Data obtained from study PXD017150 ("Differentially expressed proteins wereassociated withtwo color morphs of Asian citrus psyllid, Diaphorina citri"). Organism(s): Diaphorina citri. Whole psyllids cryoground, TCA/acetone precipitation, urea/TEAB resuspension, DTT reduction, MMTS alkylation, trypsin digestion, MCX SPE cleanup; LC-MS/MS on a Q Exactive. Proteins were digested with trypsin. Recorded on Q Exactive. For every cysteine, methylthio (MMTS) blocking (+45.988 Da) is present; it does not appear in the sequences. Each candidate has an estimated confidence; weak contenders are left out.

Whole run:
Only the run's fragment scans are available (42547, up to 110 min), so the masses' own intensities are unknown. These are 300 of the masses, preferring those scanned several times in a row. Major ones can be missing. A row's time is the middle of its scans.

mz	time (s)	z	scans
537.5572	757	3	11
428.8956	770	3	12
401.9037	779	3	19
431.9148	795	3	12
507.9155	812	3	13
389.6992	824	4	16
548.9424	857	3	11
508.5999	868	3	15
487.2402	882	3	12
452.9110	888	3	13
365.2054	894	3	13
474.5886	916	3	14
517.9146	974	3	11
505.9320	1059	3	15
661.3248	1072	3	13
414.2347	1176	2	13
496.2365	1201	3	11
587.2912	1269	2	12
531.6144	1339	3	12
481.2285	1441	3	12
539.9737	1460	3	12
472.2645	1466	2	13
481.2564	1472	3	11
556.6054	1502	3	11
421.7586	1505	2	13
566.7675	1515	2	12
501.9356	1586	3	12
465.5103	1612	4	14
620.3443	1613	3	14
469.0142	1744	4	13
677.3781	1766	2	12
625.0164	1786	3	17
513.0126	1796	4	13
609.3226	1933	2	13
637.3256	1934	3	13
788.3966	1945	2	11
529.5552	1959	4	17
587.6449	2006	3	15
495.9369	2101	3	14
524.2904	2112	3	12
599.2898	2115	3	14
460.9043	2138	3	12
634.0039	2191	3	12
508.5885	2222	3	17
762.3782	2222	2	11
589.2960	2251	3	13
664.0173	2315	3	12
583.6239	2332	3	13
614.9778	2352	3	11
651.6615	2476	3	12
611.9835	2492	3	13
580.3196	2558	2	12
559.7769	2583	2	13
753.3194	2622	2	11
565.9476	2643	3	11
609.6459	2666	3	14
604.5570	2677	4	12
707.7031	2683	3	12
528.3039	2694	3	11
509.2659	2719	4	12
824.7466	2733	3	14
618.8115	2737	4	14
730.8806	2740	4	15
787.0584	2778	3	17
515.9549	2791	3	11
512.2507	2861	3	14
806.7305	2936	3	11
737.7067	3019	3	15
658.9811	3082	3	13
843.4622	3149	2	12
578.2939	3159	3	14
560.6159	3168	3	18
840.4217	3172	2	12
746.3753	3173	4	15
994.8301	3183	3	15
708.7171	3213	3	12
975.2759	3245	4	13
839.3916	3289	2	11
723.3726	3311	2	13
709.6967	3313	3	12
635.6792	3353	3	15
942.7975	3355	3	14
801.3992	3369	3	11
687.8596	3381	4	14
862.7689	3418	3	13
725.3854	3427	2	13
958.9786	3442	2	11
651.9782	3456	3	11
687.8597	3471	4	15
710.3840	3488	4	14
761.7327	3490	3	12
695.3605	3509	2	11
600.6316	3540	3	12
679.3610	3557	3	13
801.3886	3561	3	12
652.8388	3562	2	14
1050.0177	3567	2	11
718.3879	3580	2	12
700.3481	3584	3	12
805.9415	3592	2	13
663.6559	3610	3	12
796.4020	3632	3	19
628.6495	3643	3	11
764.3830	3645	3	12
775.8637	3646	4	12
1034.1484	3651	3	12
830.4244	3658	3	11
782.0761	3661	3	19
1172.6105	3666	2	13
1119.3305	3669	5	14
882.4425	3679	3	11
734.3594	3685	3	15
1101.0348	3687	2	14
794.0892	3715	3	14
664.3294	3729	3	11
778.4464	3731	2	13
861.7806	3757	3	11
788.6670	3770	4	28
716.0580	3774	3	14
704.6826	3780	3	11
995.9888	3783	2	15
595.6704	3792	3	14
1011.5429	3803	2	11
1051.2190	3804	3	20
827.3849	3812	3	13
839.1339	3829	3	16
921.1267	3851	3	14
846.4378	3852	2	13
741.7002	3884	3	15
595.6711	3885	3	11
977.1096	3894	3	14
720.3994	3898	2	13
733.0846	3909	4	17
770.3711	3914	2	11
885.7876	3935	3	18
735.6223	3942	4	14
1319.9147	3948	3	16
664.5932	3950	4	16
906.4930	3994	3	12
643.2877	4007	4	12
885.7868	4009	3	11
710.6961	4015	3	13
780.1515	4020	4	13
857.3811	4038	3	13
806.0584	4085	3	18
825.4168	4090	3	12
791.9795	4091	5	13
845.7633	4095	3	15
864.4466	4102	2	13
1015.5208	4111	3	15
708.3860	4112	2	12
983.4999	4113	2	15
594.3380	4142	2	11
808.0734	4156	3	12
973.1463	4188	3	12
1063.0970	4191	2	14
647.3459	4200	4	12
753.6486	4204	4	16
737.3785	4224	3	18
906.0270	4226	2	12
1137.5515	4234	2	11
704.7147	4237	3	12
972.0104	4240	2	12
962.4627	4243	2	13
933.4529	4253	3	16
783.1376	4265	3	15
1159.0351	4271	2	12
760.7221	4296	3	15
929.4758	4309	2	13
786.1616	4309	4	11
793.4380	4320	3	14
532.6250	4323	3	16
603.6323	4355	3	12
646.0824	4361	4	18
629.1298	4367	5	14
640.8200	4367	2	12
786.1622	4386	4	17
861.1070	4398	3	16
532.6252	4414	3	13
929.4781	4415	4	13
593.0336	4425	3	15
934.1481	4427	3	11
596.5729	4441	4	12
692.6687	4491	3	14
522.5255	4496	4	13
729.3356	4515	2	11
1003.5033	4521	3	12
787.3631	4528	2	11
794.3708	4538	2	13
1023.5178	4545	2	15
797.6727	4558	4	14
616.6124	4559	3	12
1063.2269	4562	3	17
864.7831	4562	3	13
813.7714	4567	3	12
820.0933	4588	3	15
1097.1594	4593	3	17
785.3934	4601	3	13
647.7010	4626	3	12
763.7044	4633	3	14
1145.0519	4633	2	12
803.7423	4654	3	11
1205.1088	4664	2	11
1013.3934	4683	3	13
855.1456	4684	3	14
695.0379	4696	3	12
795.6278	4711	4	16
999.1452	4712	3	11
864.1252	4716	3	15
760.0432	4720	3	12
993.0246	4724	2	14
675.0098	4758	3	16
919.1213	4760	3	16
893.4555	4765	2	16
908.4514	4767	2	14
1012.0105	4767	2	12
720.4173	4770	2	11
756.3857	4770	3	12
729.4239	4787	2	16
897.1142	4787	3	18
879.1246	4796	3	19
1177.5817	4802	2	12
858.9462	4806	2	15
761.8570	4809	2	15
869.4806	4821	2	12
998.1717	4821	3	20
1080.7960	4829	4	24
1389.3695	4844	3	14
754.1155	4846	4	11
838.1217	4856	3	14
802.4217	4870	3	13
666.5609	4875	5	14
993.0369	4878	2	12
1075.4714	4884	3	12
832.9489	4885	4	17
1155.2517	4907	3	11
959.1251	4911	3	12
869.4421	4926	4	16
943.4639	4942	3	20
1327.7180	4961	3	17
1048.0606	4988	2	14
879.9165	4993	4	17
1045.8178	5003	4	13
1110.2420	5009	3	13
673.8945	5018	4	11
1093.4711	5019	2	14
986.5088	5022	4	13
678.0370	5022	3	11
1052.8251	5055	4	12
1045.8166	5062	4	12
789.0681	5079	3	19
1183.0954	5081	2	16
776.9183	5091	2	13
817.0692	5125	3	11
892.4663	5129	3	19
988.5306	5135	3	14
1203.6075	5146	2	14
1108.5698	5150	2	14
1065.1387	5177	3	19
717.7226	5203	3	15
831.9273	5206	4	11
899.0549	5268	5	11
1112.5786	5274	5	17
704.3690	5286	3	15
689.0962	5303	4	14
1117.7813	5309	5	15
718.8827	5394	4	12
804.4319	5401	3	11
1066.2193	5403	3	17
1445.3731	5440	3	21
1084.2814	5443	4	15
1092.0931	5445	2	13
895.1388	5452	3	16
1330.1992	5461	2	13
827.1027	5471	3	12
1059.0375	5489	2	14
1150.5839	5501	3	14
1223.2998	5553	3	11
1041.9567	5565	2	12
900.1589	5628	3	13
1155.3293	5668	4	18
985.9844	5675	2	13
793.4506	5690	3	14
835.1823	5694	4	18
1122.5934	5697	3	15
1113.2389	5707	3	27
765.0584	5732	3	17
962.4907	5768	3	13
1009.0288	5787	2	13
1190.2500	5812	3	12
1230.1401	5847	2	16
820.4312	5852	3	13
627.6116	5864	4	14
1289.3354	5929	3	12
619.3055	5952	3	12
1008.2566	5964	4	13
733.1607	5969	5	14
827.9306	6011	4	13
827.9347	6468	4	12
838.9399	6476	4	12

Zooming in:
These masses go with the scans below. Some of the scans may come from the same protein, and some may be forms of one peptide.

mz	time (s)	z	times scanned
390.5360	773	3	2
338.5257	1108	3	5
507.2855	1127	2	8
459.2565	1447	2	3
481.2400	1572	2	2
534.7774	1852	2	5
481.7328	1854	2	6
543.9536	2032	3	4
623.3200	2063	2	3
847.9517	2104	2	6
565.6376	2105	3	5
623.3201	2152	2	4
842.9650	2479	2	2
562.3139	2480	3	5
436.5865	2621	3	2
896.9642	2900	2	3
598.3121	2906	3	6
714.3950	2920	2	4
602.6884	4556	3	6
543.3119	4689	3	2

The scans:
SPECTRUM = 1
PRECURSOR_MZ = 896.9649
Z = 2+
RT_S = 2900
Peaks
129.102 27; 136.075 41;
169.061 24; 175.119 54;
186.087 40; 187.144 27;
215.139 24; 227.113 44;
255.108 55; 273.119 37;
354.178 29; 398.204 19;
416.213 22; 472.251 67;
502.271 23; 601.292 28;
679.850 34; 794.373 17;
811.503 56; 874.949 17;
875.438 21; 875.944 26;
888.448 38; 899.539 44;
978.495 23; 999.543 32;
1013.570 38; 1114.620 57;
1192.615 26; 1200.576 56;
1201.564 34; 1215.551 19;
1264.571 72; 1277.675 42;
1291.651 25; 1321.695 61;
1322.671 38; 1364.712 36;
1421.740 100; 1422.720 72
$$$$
Ranking:
1) SRLDETLALYEQAQR, 0.90
Protein: Paramyosin, long form (LOC103508718, A0A3Q0IRX6)
Peak labels: 136.075 is Imm-Y, 175.119 is y1, 227.113 is b2-17, 472.251 is b4, 502.271 is y4, 601.292 is b5, 794.373 is y6, 888.448 is precursor-17(2+), 978.495 is y8, 999.543 is b9, 1192.615 is y10, 1291.651 is b11

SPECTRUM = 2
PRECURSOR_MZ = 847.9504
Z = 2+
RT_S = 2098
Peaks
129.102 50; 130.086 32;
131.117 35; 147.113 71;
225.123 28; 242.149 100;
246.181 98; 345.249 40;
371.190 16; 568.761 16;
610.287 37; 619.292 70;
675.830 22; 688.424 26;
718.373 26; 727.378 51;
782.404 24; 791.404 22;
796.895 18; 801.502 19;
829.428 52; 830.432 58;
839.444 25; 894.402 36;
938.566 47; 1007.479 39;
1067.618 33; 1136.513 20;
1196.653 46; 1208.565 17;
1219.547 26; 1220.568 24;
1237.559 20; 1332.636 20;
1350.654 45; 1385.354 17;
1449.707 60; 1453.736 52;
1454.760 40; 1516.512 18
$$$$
Ranking:
1) LQEQEEHIETLVVK, 0.99
Protein: Paramyosin, long form (LOC103508718, A0A3Q0IRX6)
Peak labels: 129.102 is y1-18, 130.086 is y1-17, 147.113 is y1, 225.123 is b2-17, 242.149 is b2, 246.181 is y2, 345.249 is y3, 371.190 is b3, 568.761 is b9(2+), 610.287 is b5-18, 619.292 is b10(2+), 675.830 is b11(2+), 688.424 is y6, 718.373 is y12-18(2+), 727.378 is y12(2+), 782.404 is y13-18(2+), 791.404 is y13(2+), 801.502 is y7, 839.444 is precursor-17(2+), 894.402 is b7, 938.566 is y8, 1007.479 is b8, 1067.618 is y9, 1136.513 is b9, 1196.653 is y10, 1219.547 is b10-18, 1237.559 is b10, 1332.636 is b11-18, 1350.654 is b11, 1449.707 is b12, 1453.736 is y12

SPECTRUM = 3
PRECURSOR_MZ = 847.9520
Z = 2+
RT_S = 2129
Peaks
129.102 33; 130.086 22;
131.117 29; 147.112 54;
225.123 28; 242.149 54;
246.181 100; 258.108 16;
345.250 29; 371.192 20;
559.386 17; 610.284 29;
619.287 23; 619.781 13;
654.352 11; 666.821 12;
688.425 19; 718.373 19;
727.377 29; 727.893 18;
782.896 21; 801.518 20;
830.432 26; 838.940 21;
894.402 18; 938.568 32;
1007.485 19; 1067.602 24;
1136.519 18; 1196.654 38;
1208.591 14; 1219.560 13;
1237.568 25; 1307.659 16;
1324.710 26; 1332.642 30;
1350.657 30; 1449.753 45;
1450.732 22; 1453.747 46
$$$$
Same precursor as scan 2. Shared peaks include scan 2's y3, y6, y7, y8, y9, y10, y12 and y12(2+).
Ranking:
1) LQEQEEHIETLVVK, 0.99
Protein: Paramyosin, long form (LOC103508718, A0A3Q0IRX6)
Peak labels: 129.102 is y1-18, 130.086 is y1-17, 147.112 is y1, 225.123 is b2-17, 242.149 is b2, 246.181 is y2, 258.108 is int QE, 345.250 is y3, 371.192 is b3, 559.386 is y5, 610.284 is b5-18, 619.287 is b10(2+), 654.352 is y11-17(2+), 666.821 is b11-18(2+), 688.425 is y6, 718.373 is y12-18(2+), 727.377 is y12(2+), 782.896 is y13-17(2+), 801.518 is y7, 838.940 is precursor-18(2+), 894.402 is b7, 938.568 is y8, 1007.485 is b8, 1067.602 is y9, 1136.519 is b9, 1196.654 is y10, 1219.560 is b10-18, 1237.568 is b10, 1324.710 is y11, 1332.642 is b11-18, 1350.657 is b11, 1453.747 is y12

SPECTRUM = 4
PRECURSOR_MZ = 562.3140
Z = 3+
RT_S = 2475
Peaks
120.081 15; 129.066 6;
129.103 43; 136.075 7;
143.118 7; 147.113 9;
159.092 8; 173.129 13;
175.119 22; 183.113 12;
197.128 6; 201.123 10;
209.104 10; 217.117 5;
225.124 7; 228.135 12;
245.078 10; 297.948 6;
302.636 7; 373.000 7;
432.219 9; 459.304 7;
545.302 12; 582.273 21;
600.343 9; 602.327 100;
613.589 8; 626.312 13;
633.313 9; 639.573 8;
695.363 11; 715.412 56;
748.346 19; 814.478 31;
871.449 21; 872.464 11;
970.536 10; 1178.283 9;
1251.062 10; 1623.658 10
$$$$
Ranking:
1) EKADLSVQVIGLQER, 0.90
Protein: Paramyosin, long form (LOC103508718, A0A3Q0IRX6)
Peak labels: 173.129 is int LS-28, 175.119 is y1, 183.113 is int LS-18, 201.123 is int LS, 228.135 is int VQ, 432.219 is y3, 545.302 is y4, 602.327 is y5, 626.312 is b6-18, 715.412 is y6, 814.478 is y7, 871.449 is b8, 970.536 is b9

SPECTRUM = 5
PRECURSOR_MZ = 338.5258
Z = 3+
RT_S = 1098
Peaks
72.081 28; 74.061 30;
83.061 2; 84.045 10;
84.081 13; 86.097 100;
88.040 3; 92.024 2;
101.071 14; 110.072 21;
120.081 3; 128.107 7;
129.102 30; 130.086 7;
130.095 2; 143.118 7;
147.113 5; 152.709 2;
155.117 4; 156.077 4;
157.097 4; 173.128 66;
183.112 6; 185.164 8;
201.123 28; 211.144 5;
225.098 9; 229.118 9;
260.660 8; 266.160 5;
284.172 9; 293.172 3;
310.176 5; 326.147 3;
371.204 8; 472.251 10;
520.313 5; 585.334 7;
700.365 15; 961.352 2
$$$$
Ranking:
1) TVIDITSHK, 0.99
Protein: Paramyosin, long form (LOC103508718, A0A3Q0IRX6)
Peak labels: 72.081 is Imm-V, 74.061 is y1(2+), 84.081 is Imm-K-17, 86.097 is Imm-L/I, 88.040 is Imm-D, 110.072 is Imm-H, 129.102 is y1-18, 130.086 is y1-17, 147.113 is y1, 173.128 is a2, 183.112 is b2-18, 201.123 is b2, 225.098 is int SH, 229.118 is int ID, 266.160 is y2-18, 284.172 is y2, 293.172 is y5(2+), 326.147 is int TSH, 371.204 is y3, 472.251 is y4, 585.334 is y5, 700.365 is y6

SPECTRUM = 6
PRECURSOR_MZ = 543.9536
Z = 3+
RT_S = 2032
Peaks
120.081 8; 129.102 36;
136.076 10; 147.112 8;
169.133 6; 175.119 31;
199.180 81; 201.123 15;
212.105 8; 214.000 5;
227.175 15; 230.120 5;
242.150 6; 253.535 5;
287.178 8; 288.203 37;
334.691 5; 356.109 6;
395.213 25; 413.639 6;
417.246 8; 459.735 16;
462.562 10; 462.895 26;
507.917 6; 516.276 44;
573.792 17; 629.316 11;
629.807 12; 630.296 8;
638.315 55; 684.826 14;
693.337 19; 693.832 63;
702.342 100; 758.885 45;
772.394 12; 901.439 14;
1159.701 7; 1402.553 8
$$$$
Ranking:
1) LLQEDLESERELR, 0.99
Protein: Paramyosin, long form (LOC103508718, A0A3Q0IRX6)
Peak labels: 175.119 is y1, 199.180 is a2, 227.175 is b2, 242.150 is int LQ, 287.178 is y4(2+), 288.203 is y2, 395.213 is y6(2+), 417.246 is y3, 459.735 is y7(2+), 516.276 is y8(2+), 573.792 is y9(2+), 629.807 is y10-17(2+), 638.315 is y10(2+), 693.337 is y11-18(2+), 693.832 is y11-17(2+), 702.342 is y11(2+), 758.885 is y12(2+), 772.394 is y6-17, 901.439 is y7-17

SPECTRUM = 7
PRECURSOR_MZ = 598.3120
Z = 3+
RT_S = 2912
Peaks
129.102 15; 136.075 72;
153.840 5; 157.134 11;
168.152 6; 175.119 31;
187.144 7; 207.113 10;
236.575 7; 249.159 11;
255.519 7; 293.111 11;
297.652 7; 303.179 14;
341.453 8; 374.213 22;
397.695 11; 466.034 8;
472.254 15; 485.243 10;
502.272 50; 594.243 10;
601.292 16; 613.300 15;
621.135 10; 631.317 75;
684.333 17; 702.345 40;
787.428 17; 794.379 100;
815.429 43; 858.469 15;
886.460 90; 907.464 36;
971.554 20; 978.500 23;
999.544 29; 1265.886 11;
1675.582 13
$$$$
Same neutral mass as scan 1, at another charge and at about the same time. Recurring here: scan 1's b4, b5, b9, y1, y4, y6 and y8.
Ranking:
1) SRLDETLALYEQAQR, 0.99
Protein: Paramyosin, long form (LOC103508718, A0A3Q0IRX6)
Peak labels: 136.075 is Imm-Y, 175.119 is y1, 293.111 is int YE, 303.179 is y2, 374.213 is y3, 397.695 is y6(2+), 472.254 is b4, 485.243 is y4-17, 502.272 is y4, 601.292 is b5, 613.300 is y5-18, 631.317 is y5, 684.333 is b6-18, 702.345 is b6, 787.428 is a7, 794.379 is y6, 815.429 is b7, 858.469 is a8, 886.460 is b8, 907.464 is y7, 971.554 is a9, 978.500 is y8, 999.544 is b9

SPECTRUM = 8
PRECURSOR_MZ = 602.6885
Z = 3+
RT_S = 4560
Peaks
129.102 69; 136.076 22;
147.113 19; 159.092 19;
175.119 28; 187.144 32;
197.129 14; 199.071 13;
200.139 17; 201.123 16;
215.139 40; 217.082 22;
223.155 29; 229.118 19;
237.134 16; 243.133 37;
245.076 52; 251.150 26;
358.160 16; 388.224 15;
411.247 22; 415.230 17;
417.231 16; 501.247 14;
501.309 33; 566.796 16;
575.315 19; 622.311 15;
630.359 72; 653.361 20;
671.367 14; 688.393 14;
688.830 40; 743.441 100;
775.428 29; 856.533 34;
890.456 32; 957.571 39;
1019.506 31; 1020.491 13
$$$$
Ranking:
1) HIEKLEVTILELNVR, 0.99
Protein: Paramyosin, long form (LOC103508718, A0A3Q0IRX6)
Peak labels: 175.119 is y1, 223.155 is a2, 251.150 is b2, 388.224 is y3, 501.309 is y4, 630.359 is y5, 743.441 is y6, 856.533 is y7, 957.571 is y8

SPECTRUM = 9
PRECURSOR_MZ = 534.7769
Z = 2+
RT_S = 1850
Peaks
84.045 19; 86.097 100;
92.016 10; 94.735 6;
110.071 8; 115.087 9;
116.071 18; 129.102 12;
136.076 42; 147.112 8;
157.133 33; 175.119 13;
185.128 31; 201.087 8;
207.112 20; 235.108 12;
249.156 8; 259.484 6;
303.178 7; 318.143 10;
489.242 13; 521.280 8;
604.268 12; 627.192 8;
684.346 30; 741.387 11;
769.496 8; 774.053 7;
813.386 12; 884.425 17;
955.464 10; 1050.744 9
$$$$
Ranking:
1) LAAEYAQFR, 0.99
Protein: Paramyosin, long form (LOC103508718, A0A3Q0IRX6)
Peak labels: 84.045 is Imm-E-18, 86.097 is Imm-L/I, 136.076 is Imm-Y, 157.133 is a2, 175.119 is y1, 185.128 is b2, 201.087 is int AE, 207.112 is int YA-28, 235.108 is int YA, 521.280 is y4, 684.346 is y5, 813.386 is y6, 884.425 is y7, 955.464 is y8

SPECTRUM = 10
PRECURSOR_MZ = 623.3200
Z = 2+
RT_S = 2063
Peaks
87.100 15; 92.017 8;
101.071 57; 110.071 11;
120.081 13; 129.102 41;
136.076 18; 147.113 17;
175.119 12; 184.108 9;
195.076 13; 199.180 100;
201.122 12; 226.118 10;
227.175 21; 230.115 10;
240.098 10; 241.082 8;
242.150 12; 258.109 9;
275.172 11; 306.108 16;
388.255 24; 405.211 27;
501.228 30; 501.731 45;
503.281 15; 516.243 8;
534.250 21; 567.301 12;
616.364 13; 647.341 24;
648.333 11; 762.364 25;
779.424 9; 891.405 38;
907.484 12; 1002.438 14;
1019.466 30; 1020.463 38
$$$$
Ranking:
1) LLQEDLESE(+14.02)R, 0.85
Protein: Paramyosin, long form (LOC103508718, A0A3Q0IRX6)
Peak labels: 101.071 is Imm-Q, 175.119 is y1, 199.180 is a2, 227.175 is b2, 230.115 is int QE-28, 240.098 is int QE-18, 242.150 is int LQ, 258.109 is int QE, 405.211 is y3, 501.228 is y8-18(2+), 516.243 is y4-18, 534.250 is y4, 647.341 is y5, 762.364 is y6, 891.405 is y7, 1002.438 is y8-17, 1019.466 is y8

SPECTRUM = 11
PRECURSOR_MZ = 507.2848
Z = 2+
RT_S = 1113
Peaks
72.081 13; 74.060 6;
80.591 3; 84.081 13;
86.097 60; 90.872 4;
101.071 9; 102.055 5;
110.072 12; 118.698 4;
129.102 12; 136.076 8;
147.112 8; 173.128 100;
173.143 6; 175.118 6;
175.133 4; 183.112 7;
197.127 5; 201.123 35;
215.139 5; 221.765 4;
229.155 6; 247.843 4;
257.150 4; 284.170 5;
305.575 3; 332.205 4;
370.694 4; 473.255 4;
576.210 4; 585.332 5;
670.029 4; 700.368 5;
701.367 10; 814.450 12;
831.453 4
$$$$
The same neutral mass as scan 5, at another charge and at about the same time. Recurring here: scan 5's b2, y1, y2, y5 and y6.
Ranking:
1) TVIDITSHK, 0.99
Protein: Paramyosin, long form (LOC103508718, A0A3Q0IRX6)
Peak labels: 72.081 is Imm-V, 74.060 is a1, 84.081 is Imm-K-17, 86.097 is Imm-L/I, 110.072 is Imm-H, 129.102 is y1-18, 147.112 is y1, 173.128 is a2, 183.112 is b2-18, 197.127 is int IT-18, 201.123 is b2, 215.139 is int IT, 284.170 is y2, 585.332 is y5, 700.368 is y6

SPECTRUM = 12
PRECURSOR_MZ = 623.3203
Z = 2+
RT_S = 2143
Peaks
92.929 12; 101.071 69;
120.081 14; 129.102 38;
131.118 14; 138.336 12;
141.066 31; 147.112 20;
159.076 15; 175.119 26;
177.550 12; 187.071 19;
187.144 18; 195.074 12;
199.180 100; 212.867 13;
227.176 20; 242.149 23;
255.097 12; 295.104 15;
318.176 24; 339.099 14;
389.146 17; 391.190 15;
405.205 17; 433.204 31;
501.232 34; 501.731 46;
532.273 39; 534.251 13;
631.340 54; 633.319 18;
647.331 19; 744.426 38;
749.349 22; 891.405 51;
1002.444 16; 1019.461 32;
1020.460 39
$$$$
The same precursor as scan 10. Recurring here: scan 10's b2, y1, y3, y4, y5, y7 and y8.
Ranking:
1) LLQEDLESE(+14.02)R, 0.60
2) LLQEDLE(+14.02)SER, 0.25
The doubt is over which residue is modified.
Protein: Paramyosin, long form (LOC103508718, A0A3Q0IRX6)
Peak labels (first sequence): 101.071 is Imm-Q, 175.119 is y1, 199.180 is a2, 227.176 is b2, 318.176 is y2, 405.205 is y3, 501.232 is y8-18(2+), 501.731 is y8-17(2+), 534.251 is y4, 647.331 is y5, 891.405 is y7, 1002.444 is y8-17, 1019.461 is y8, 1020.460 is y8 isotope

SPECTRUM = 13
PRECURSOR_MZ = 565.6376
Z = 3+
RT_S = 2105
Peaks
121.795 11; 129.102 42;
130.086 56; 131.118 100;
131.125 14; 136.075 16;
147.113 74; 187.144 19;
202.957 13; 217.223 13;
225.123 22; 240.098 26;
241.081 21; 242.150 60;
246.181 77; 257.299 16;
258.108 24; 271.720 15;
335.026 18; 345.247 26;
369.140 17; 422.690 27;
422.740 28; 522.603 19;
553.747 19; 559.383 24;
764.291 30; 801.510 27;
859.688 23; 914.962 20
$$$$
The same neutral mass as scan 3, at another charge and at about the same time. The peaks in common include scan 3's b2, y1, y2, y3, y5 and y7.
Ranking:
1) LQEQEEHIETLVVK, 0.90
Protein: Paramyosin, long form (LOC103508718, A0A3Q0IRX6)
Peak labels: 129.102 is y1-18, 130.086 is y1-17, 147.113 is y1, 225.123 is b2-17, 240.098 is int QE-18, 242.150 is b2, 246.181 is y2, 258.108 is int QE, 345.247 is y3, 559.383 is y5, 801.510 is y7

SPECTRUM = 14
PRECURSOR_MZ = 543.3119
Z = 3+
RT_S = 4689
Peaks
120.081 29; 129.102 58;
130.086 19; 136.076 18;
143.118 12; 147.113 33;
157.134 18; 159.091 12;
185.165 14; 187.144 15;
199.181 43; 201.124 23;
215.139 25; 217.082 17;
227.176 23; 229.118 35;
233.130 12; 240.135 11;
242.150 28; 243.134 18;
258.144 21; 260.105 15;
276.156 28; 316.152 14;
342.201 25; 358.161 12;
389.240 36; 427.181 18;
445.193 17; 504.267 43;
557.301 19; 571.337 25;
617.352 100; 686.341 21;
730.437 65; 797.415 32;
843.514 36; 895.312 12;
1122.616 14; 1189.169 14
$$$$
Ranking:
1) LQSEVEVLIIDLEK, 0.99
Protein: Paramyosin, long form (LOC103508718, A0A3Q0IRX6)
Peak labels: 129.102 is y1-18, 130.086 is y1-17, 147.113 is y1, 199.181 is int LI-28, 201.124 is int EV-28, 215.139 is int LE-28, 217.082 is int SE, 227.176 is int LI, 229.118 is int EV, 242.150 is b2, 243.134 is int LE, 258.144 is y2-18, 276.156 is y2, 316.152 is int SEV, 342.201 is int EVL, 358.161 is int EVE, 389.240 is y3, 445.193 is int SEVE, 504.267 is y4, 617.352 is y5, 686.341 is b6, 730.437 is y6, 843.514 is y7

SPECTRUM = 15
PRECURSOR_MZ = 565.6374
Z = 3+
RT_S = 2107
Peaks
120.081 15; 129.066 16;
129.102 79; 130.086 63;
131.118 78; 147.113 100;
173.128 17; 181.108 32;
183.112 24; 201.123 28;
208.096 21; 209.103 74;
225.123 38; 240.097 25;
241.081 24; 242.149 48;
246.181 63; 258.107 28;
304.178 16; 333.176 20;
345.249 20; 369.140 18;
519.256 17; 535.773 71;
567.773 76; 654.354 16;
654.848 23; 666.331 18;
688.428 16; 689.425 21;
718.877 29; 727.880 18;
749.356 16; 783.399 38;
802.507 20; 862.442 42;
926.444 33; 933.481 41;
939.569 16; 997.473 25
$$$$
The same precursor as scan 13 and at about the same time. The peaks in common include that scan's b2, y1, y2 and y3.
Ranking:
1) LQEQEEHIETLVVK, 0.90
Protein: Paramyosin, long form (LOC103508718, A0A3Q0IRX6)
Peak labels: 129.102 is y1-18, 130.086 is y1-17, 147.113 is y1, 173.128 is y3(2+), 225.123 is b2-17, 242.149 is b2, 246.181 is y2, 345.249 is y3, 688.428 is y6

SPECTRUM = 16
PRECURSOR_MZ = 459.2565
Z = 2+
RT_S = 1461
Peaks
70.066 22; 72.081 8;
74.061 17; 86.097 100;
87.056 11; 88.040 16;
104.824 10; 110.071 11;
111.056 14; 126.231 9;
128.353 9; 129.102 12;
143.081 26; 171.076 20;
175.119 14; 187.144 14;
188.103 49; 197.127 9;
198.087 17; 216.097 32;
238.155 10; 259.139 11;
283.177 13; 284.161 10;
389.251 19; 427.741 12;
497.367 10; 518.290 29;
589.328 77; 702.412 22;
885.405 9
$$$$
Ranking:
1) NTIAELTR, 0.99
Protein: Paramyosin, long form (LOC103508718, A0A3Q0IRX6)
Peak labels: 74.061 is Imm-T, 86.097 is Imm-L/I, 87.056 is a1, 175.119 is y1, 188.103 is a2, 198.087 is b2-18, 216.097 is b2, 259.139 is y2-17, 389.251 is y3, 518.290 is y4, 589.328 is y5, 702.412 is y6

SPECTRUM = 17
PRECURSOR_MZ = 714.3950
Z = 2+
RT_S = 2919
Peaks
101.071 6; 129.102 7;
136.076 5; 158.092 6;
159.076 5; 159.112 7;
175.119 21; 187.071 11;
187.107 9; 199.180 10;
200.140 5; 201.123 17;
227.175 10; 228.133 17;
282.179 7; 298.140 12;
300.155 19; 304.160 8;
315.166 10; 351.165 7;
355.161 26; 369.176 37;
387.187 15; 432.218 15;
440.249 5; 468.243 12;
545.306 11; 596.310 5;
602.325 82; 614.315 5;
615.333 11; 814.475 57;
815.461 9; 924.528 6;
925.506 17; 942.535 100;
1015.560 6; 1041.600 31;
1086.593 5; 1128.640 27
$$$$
Against scan 4, the neutral mass is about 257.14 Da lighter. Recurring here: scan 4's y1, y3, y4, y5 and y7. Shifted by that mass: scan 4's b8 to 614.315 (b6 here).
Ranking:
1) ADLSVQVIGLQER, 0.99
Protein: Paramyosin, long form (LOC103508718, A0A3Q0IRX6)
Peak labels: 101.071 is Imm-Q, 158.092 is y1-17, 159.076 is a2, 159.112 is int SV-28, 175.119 is y1, 187.071 is b2, 187.107 is int SV, 200.140 is int VQ-28, 201.123 is int LS, 228.133 is int VQ, 300.155 is b3, 304.160 is y2, 315.166 is int SVQ, 369.176 is b4-18, 387.187 is b4, 432.218 is y3, 468.243 is b5-18, 545.306 is y4, 596.310 is b6-18, 602.325 is y5, 614.315 is b6, 814.475 is y7, 924.528 is y8-18, 925.506 is y8-17, 942.535 is y8, 1041.600 is y9, 1128.640 is y10

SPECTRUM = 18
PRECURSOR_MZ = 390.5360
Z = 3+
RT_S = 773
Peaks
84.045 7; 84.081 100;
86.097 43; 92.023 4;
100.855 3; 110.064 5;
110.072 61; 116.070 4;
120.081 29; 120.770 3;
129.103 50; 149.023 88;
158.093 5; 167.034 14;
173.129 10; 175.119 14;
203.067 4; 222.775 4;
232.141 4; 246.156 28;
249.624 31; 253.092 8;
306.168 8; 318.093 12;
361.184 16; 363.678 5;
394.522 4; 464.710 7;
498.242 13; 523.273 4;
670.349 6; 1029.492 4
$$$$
Ranking:
1) KLSDDLHDAR, 0.99
Protein: Paramyosin, long form (LOC103508718, A0A3Q0IRX6)
Peak labels: 84.081 is Imm-K-17, 86.097 is Imm-L/I, 110.072 is Imm-H, 158.093 is y1-17, 175.119 is y1, 246.156 is y2, 249.624 is y4(2+), 306.168 is y5(2+), 318.093 is int SDD, 361.184 is y3, 363.678 is y6(2+), 464.710 is y8(2+), 498.242 is y4

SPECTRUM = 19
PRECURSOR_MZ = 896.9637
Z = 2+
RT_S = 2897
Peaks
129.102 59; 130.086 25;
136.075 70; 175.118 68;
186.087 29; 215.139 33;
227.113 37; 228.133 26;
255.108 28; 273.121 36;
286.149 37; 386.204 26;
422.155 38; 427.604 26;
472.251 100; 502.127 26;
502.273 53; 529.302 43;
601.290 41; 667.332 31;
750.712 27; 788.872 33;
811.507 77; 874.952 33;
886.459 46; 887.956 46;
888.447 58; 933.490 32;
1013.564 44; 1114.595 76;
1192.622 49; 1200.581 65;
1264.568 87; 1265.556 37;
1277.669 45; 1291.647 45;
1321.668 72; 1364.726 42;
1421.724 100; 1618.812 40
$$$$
Same neutral mass as scan 7, in a different charge state and at about the same time. The peaks in common include that scan's b4, b5, b8, y1 and y4.
Ranking:
1) SRLDETLALYEQAQR, 0.90
Protein: Paramyosin, long form (LOC103508718, A0A3Q0IRX6)
Peak labels: 136.075 is Imm-Y, 175.118 is y1, 215.139 is int TL, 227.113 is b2-17, 286.149 is y2-17, 472.251 is b4, 502.273 is y4, 601.290 is b5, 886.459 is b8, 887.956 is precursor-18(2+), 888.447 is precursor-17(2+), 1192.622 is y10, 1291.647 is b11, 1321.668 is y11, 1618.812 is b14

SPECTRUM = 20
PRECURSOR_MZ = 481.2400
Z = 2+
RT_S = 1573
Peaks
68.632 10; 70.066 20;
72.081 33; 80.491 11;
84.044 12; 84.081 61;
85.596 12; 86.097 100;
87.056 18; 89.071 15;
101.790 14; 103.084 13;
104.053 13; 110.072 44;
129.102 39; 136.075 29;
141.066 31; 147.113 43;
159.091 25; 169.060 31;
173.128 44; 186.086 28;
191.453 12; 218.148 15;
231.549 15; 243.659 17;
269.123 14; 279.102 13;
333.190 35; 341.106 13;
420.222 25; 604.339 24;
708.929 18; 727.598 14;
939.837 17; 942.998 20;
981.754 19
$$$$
Ranking:
1) ANGDALSWK, 0.99
Protein: Paramyosin, long form (LOC103508718, A0A3Q0IRX6)
Peak labels: 84.081 is Imm-K-17, 86.097 is Imm-L/I, 87.056 is Imm-N, 129.102 is y1-18, 147.113 is y1, 159.091 is Imm-W, 169.060 is b2-17, 186.086 is b2, 333.190 is y2, 341.106 is b4-17, 420.222 is y3, 604.339 is y5

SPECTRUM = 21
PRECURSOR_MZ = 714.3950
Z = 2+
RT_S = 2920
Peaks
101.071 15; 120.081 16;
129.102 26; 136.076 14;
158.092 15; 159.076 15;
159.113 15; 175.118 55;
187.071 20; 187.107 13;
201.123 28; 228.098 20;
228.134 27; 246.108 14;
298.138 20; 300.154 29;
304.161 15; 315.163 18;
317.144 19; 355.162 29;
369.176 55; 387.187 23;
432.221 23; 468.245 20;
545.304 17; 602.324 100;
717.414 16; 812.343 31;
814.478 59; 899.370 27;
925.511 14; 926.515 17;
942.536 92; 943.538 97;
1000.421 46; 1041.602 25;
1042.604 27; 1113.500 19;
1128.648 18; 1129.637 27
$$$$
The same precursor as scan 17 and at about the same time. Recurring here: scan 17's y1, y2, y3, y4, y5, y7, y8 and y9.
Ranking:
1) ADLSVQVIGLQER, 0.99
Protein: Paramyosin, long form (LOC103508718, A0A3Q0IRX6)
Peak labels: 101.071 is Imm-Q, 158.092 is y1-17, 159.076 is a2, 159.113 is int SV-28, 175.118 is y1, 187.071 is b2, 187.107 is int SV, 201.123 is int LS, 228.134 is int VQ, 300.154 is b3, 304.161 is y2, 315.163 is int SVQ, 369.176 is b4-18, 387.187 is b4, 432.221 is y3, 468.245 is b5-18, 545.304 is y4, 602.324 is y5, 814.478 is y7, 925.511 is y8-17, 926.515 is y8-17 isotope, 942.536 is y8, 943.538 is y8 isotope, 1041.602 is y9, 1042.604 is y9 isotope

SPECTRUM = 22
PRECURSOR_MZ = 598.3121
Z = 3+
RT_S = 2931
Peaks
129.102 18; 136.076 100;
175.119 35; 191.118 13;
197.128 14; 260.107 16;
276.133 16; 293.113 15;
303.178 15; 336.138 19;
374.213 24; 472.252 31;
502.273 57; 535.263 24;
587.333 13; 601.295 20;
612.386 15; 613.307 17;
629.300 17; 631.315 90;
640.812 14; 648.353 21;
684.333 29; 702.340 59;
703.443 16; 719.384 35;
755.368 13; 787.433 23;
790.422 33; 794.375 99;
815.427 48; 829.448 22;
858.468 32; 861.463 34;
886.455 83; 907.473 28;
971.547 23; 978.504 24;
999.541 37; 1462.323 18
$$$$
Same precursor as scan 7 and at about the same time. Recurring here: that scan's y1, y2, y3, y4, y5, y6, y7 and y8.
Ranking:
1) SRLDETLALYEQAQR, 0.99
Protein: Paramyosin, long form (LOC103508718, A0A3Q0IRX6)
Peak labels: 136.076 is Imm-Y, 175.119 is y1, 293.113 is int YE, 303.178 is y2, 374.213 is y3, 472.252 is b4, 502.273 is y4, 601.295 is b5, 613.307 is y5-18, 631.315 is y5, 684.333 is b6-18, 702.340 is b6, 787.433 is a7, 794.375 is y6, 815.427 is b7, 858.468 is a8, 886.455 is b8, 907.473 is y7, 971.547 is a9, 978.504 is y8, 999.541 is b9

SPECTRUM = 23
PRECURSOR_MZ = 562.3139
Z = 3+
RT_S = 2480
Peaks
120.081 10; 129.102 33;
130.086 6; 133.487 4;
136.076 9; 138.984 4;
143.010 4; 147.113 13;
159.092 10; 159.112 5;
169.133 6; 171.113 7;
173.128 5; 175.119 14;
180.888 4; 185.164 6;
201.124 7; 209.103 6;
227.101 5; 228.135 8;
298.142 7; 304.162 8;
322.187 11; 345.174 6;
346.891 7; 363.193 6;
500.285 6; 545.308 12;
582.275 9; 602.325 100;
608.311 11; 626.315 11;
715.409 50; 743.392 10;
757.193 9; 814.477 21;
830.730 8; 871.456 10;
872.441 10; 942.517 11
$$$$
The same precursor as scan 4 and at about the same time. Recurring here: that scan's b8, y1, y4, y5, y6 and y7.
Ranking:
1) EKADLSVQVIGLQER, 0.98
Protein: Paramyosin, long form (LOC103508718, A0A3Q0IRX6)
Peak labels: 171.113 is int IG, 173.128 is int LS-28, 175.119 is y1, 201.124 is int LS, 228.135 is int VQ, 304.162 is y2, 363.193 is b7-18(2+), 545.308 is y4, 602.325 is y5, 626.315 is b6-18, 715.409 is y6, 743.392 is b7, 814.477 is y7, 871.456 is b8

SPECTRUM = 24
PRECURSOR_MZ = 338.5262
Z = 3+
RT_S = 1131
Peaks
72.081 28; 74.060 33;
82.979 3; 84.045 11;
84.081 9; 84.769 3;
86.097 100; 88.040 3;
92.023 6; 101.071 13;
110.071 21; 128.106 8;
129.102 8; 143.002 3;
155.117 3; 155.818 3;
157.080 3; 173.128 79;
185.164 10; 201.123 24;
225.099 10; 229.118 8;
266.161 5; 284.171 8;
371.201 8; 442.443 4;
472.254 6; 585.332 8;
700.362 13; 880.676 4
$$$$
Same precursor as scan 5. The peaks in common include scan 5's b2, y1(2+), y2, y3, y4, y5 and y6.
Ranking:
1) TVIDITSHK, 0.99
Protein: Paramyosin, long form (LOC103508718, A0A3Q0IRX6)
Peak labels: 72.081 is Imm-V, 74.060 is y1(2+), 84.081 is Imm-K-17, 86.097 is Imm-L/I, 88.040 is Imm-D, 110.071 is Imm-H, 129.102 is y1-18, 173.128 is a2, 201.123 is b2, 225.099 is int SH, 229.118 is int ID, 266.161 is y2-18, 284.171 is y2, 371.201 is y3, 472.254 is y4, 585.332 is y5, 700.362 is y6

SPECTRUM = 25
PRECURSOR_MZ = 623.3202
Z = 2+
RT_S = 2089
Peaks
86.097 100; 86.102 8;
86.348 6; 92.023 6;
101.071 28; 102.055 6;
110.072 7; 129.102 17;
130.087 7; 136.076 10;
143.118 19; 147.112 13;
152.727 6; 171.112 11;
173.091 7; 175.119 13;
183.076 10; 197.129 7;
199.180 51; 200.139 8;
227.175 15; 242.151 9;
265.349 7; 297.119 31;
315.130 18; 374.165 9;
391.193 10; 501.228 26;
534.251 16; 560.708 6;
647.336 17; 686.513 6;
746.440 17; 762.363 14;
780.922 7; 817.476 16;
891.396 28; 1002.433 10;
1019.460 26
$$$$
Same precursor as scan 10 and at about the same time. A modification may sit on another residue here, which would move the fragments between the two sites. Shared peaks include scan 10's b2, y1, y4, y5, y6, y7 and y8.
Ranking:
1) LLQEDLE(+14.02)SER, 0.85
Protein: Paramyosin, long form (LOC103508718, A0A3Q0IRX6)
Peak labels: 86.097 is Imm-L/I, 101.071 is Imm-Q, 102.055 is Imm-E, 175.119 is y1, 199.180 is a2, 227.175 is b2, 242.151 is int LQ, 374.165 is y3-17, 391.193 is y3, 501.228 is y8-18(2+), 534.251 is y4, 647.336 is y5, 762.363 is y6, 891.396 is y7, 1002.433 is y8-17, 1019.460 is y8

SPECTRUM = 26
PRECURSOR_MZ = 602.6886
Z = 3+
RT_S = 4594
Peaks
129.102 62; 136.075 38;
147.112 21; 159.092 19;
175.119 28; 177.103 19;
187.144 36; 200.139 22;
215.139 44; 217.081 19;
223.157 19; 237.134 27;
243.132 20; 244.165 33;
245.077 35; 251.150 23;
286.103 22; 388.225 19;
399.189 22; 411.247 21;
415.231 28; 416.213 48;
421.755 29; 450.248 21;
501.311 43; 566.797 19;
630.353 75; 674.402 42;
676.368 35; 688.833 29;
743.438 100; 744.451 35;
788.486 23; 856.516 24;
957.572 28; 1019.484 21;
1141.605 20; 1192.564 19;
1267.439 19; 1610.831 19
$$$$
Same precursor as scan 8. Shared peaks include that scan's b2, y1, y3, y4, y5, y6, y7 and y8.
Ranking:
1) HIEKLEVTILELNVR, 0.99
Protein: Paramyosin, long form (LOC103508718, A0A3Q0IRX6)
Peak labels: 175.119 is y1, 223.157 is a2, 251.150 is b2, 388.225 is y3, 501.311 is y4, 630.353 is y5, 743.438 is y6, 856.516 is y7, 957.572 is y8

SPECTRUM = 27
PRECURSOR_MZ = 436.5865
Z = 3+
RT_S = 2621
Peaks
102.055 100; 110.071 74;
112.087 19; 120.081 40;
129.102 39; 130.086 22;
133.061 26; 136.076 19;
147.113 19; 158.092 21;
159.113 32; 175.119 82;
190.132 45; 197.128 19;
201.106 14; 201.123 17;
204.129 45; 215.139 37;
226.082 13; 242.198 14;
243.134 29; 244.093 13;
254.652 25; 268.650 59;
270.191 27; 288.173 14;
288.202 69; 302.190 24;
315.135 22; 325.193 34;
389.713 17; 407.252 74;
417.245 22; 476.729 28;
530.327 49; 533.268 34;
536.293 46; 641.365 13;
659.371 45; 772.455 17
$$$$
Ranking:
1) RLHELEIELR, 0.99
Protein: Paramyosin, long form (LOC103508718, A0A3Q0IRX6)
Peak labels: 102.055 is Imm-E, 110.071 is Imm-H, 112.087 is Imm-R-17, 158.092 is y1-17, 175.119 is y1, 204.129 is b3(2+), 215.139 is int EL-28, 242.198 is a2, 243.134 is int EL, 268.650 is b4(2+), 270.191 is b2, 288.202 is y2, 325.193 is b5(2+), 389.713 is b6(2+), 407.252 is b3, 417.245 is y3, 530.327 is y4, 536.293 is b4, 641.365 is y5-18, 659.371 is y5, 772.455 is y6

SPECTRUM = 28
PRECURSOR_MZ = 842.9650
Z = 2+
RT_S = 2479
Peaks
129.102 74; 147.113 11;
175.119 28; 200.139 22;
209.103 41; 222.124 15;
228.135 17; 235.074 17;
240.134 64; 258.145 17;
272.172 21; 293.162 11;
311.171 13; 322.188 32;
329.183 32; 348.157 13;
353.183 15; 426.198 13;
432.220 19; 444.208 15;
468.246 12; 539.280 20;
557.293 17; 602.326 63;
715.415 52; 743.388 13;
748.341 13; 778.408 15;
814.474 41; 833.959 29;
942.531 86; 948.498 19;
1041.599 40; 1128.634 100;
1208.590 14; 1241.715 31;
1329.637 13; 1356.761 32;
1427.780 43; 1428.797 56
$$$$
The same neutral mass as scan 23, in a different charge state and at about the same time. Shared peaks include scan 23's b7, y1, y5, y6 and y7.
Ranking:
1) EKADLSVQVIGLQER, 0.99
Protein: Paramyosin, long form (LOC103508718, A0A3Q0IRX6)
Peak labels: 175.119 is y1, 200.139 is int KA, 228.135 is int VQ, 240.134 is b2-18, 258.145 is b2, 311.171 is b3-18, 329.183 is b3, 426.198 is b4-18, 432.220 is y3, 444.208 is b4, 539.280 is b5-18, 557.293 is b5, 602.326 is y5, 715.415 is y6, 743.388 is b7, 814.474 is y7, 833.959 is precursor-18(2+), 942.531 is y8, 1041.599 is y9, 1128.634 is y10, 1241.715 is y11, 1356.761 is y12, 1427.780 is y13

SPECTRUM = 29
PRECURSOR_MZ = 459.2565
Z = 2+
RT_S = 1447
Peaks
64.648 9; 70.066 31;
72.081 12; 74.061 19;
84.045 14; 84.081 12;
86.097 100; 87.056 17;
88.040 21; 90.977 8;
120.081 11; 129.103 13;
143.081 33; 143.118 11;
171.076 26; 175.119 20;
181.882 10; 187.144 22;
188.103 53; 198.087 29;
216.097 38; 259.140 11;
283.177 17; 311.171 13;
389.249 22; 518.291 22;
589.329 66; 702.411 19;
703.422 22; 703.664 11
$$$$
The same precursor as scan 16 and at about the same time. Shared peaks include scan 16's b2, y1, y3, y4, y5 and y6.
Ranking:
1) NTIAELTR, 0.99
Protein: Paramyosin, long form (LOC103508718, A0A3Q0IRX6)
Peak labels: 74.061 is Imm-T, 84.045 is Imm-E-18, 86.097 is Imm-L/I, 87.056 is a1, 175.119 is y1, 188.103 is a2, 198.087 is b2-18, 216.097 is b2, 259.140 is y2-17, 311.171 is b3-18, 389.249 is y3, 518.291 is y4, 589.329 is y5, 702.411 is y6

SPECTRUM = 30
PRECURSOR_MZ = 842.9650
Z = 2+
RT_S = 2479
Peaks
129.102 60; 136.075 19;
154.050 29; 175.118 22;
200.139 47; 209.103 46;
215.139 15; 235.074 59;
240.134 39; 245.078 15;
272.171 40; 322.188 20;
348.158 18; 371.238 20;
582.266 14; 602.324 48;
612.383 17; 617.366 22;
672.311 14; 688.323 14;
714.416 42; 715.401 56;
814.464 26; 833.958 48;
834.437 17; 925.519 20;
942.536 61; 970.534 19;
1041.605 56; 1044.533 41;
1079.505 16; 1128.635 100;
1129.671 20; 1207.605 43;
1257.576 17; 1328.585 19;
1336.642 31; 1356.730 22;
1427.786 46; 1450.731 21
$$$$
Same precursor as scan 28 and at about the same time. Shared peaks include scan 28's y1, y5, y6, y7, y8, y9, y10 and y13.
Ranking:
1) EKADLSVQVIGLQER, 0.99
Protein: Paramyosin, long form (LOC103508718, A0A3Q0IRX6)
Peak labels: 175.118 is y1, 200.139 is int KA, 240.134 is b2-18, 602.324 is y5, 715.401 is y6, 814.464 is y7, 833.958 is precursor-18(2+), 834.437 is precursor-17(2+), 925.519 is y8-17, 942.536 is y8, 970.534 is b9, 1041.605 is y9, 1128.635 is y10, 1356.730 is y12, 1427.786 is y13

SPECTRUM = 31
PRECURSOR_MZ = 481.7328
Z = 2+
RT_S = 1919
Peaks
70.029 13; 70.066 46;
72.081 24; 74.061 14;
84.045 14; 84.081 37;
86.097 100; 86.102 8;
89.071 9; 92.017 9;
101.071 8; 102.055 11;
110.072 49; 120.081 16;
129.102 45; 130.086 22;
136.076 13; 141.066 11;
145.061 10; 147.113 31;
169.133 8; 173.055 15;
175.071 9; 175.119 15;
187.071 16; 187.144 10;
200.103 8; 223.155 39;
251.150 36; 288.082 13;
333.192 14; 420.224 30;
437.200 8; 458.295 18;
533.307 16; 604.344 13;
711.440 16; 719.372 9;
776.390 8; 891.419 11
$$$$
Relative to scan 20, the neutral mass is about 0.99 Da heavier. Shared peaks include scan 20's y1, y2, y3 and y5. Shifted by that mass: that scan's b2 to 187.071.
Ranking:
1) AN(+0.98)GDALSWK, 0.99
Protein: Paramyosin, long form (LOC103508718, A0A3Q0IRX6)
Peak labels: 84.081 is Imm-K-17, 86.097 is Imm-L/I, 129.102 is y1-18, 130.086 is y1-17, 147.113 is y1, 187.071 is b2, 288.082 is int N(+0.98)GD, 333.192 is y2, 420.224 is y3, 533.307 is y4, 604.344 is y5, 719.372 is y6, 776.390 is y7, 891.419 is y8

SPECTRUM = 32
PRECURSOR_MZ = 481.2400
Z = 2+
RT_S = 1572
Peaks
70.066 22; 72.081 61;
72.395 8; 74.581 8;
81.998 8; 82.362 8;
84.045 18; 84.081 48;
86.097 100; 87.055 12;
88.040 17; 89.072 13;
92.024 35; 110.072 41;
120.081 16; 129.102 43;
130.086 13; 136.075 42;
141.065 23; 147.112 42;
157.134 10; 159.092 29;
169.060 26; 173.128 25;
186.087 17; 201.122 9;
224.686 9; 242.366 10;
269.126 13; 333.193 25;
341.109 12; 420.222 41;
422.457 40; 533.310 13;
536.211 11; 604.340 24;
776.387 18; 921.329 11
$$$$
The same precursor as scan 20 and at about the same time. Shared peaks include that scan's b2, y1, y2, y3 and y5.
Ranking:
1) ANGDALSWK, 0.99
Protein: Paramyosin, long form (LOC103508718, A0A3Q0IRX6)
Peak labels: 84.081 is Imm-K-17, 86.097 is Imm-L/I, 87.055 is Imm-N, 88.040 is Imm-D, 129.102 is y1-18, 130.086 is y1-17, 147.112 is y1, 159.092 is Imm-W, 169.060 is b2-17, 186.087 is b2, 333.193 is y2, 341.109 is b4-17, 420.222 is y3, 533.310 is y4, 604.340 is y5, 776.387 is y7

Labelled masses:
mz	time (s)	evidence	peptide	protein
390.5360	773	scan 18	KLSDDLHDAR	Paramyosin, long form (A0A3Q0IRX6)
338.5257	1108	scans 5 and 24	TVIDITSHK	Paramyosin, long form (A0A3Q0IRX6)
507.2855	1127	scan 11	TVIDITSHK	Paramyosin, long form (A0A3Q0IRX6)
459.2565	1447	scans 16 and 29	NTIAELTR	Paramyosin, long form (A0A3Q0IRX6)
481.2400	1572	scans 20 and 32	ANGDALSWK	Paramyosin, long form (A0A3Q0IRX6)
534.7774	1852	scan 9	LAAEYAQFR	Paramyosin, long form (A0A3Q0IRX6)
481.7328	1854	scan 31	AN(+0.98)GDALSWK	Paramyosin, long form (A0A3Q0IRX6)
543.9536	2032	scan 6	LLQEDLESERELR	Paramyosin, long form (A0A3Q0IRX6)
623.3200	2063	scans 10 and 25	LLQEDLE(+14.02)SER	Paramyosin, long form (A0A3Q0IRX6)
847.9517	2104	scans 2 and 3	LQEQEEHIETLVVK	Paramyosin, long form (A0A3Q0IRX6)
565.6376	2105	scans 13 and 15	LQEQEEHIETLVVK	Paramyosin, long form (A0A3Q0IRX6)
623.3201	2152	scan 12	LLQEDLESE(+14.02)R (site uncertain)	Paramyosin, long form (A0A3Q0IRX6)
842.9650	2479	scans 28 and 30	EKADLSVQVIGLQER	Paramyosin, long form (A0A3Q0IRX6)
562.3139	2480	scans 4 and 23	EKADLSVQVIGLQER	Paramyosin, long form (A0A3Q0IRX6)
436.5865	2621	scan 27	RLHELEIELR	Paramyosin, long form (A0A3Q0IRX6)
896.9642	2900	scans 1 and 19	SRLDETLALYEQAQR	Paramyosin, long form (A0A3Q0IRX6)
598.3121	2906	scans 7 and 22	SRLDETLALYEQAQR	Paramyosin, long form (A0A3Q0IRX6)
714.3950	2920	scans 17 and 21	ADLSVQVIGLQER	Paramyosin, long form (A0A3Q0IRX6)
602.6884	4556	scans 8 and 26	HIEKLEVTILELNVR	Paramyosin, long form (A0A3Q0IRX6)
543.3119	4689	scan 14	LQSEVEVLIIDLEK	Paramyosin, long form (A0A3Q0IRX6)

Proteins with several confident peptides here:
- Scans 1, 2, 3, 4, 5, 6, 7, 8, 9, 10, 11, 12, 13, 14, 15, 16, 17, 18, 19, 20, 21, 22, 23, 24, 25, 26, 27, 28, 29, 30, 31 and 32: 14 peptides of Paramyosin, long form (LOC103508718, A0A3Q0IRX6). These scans cover residues 44-56, 75-89, 96-104, 113-127, 155-163, 188-201, 212-225, 249-263, 295-322 and 352-360 of its 1349 residues.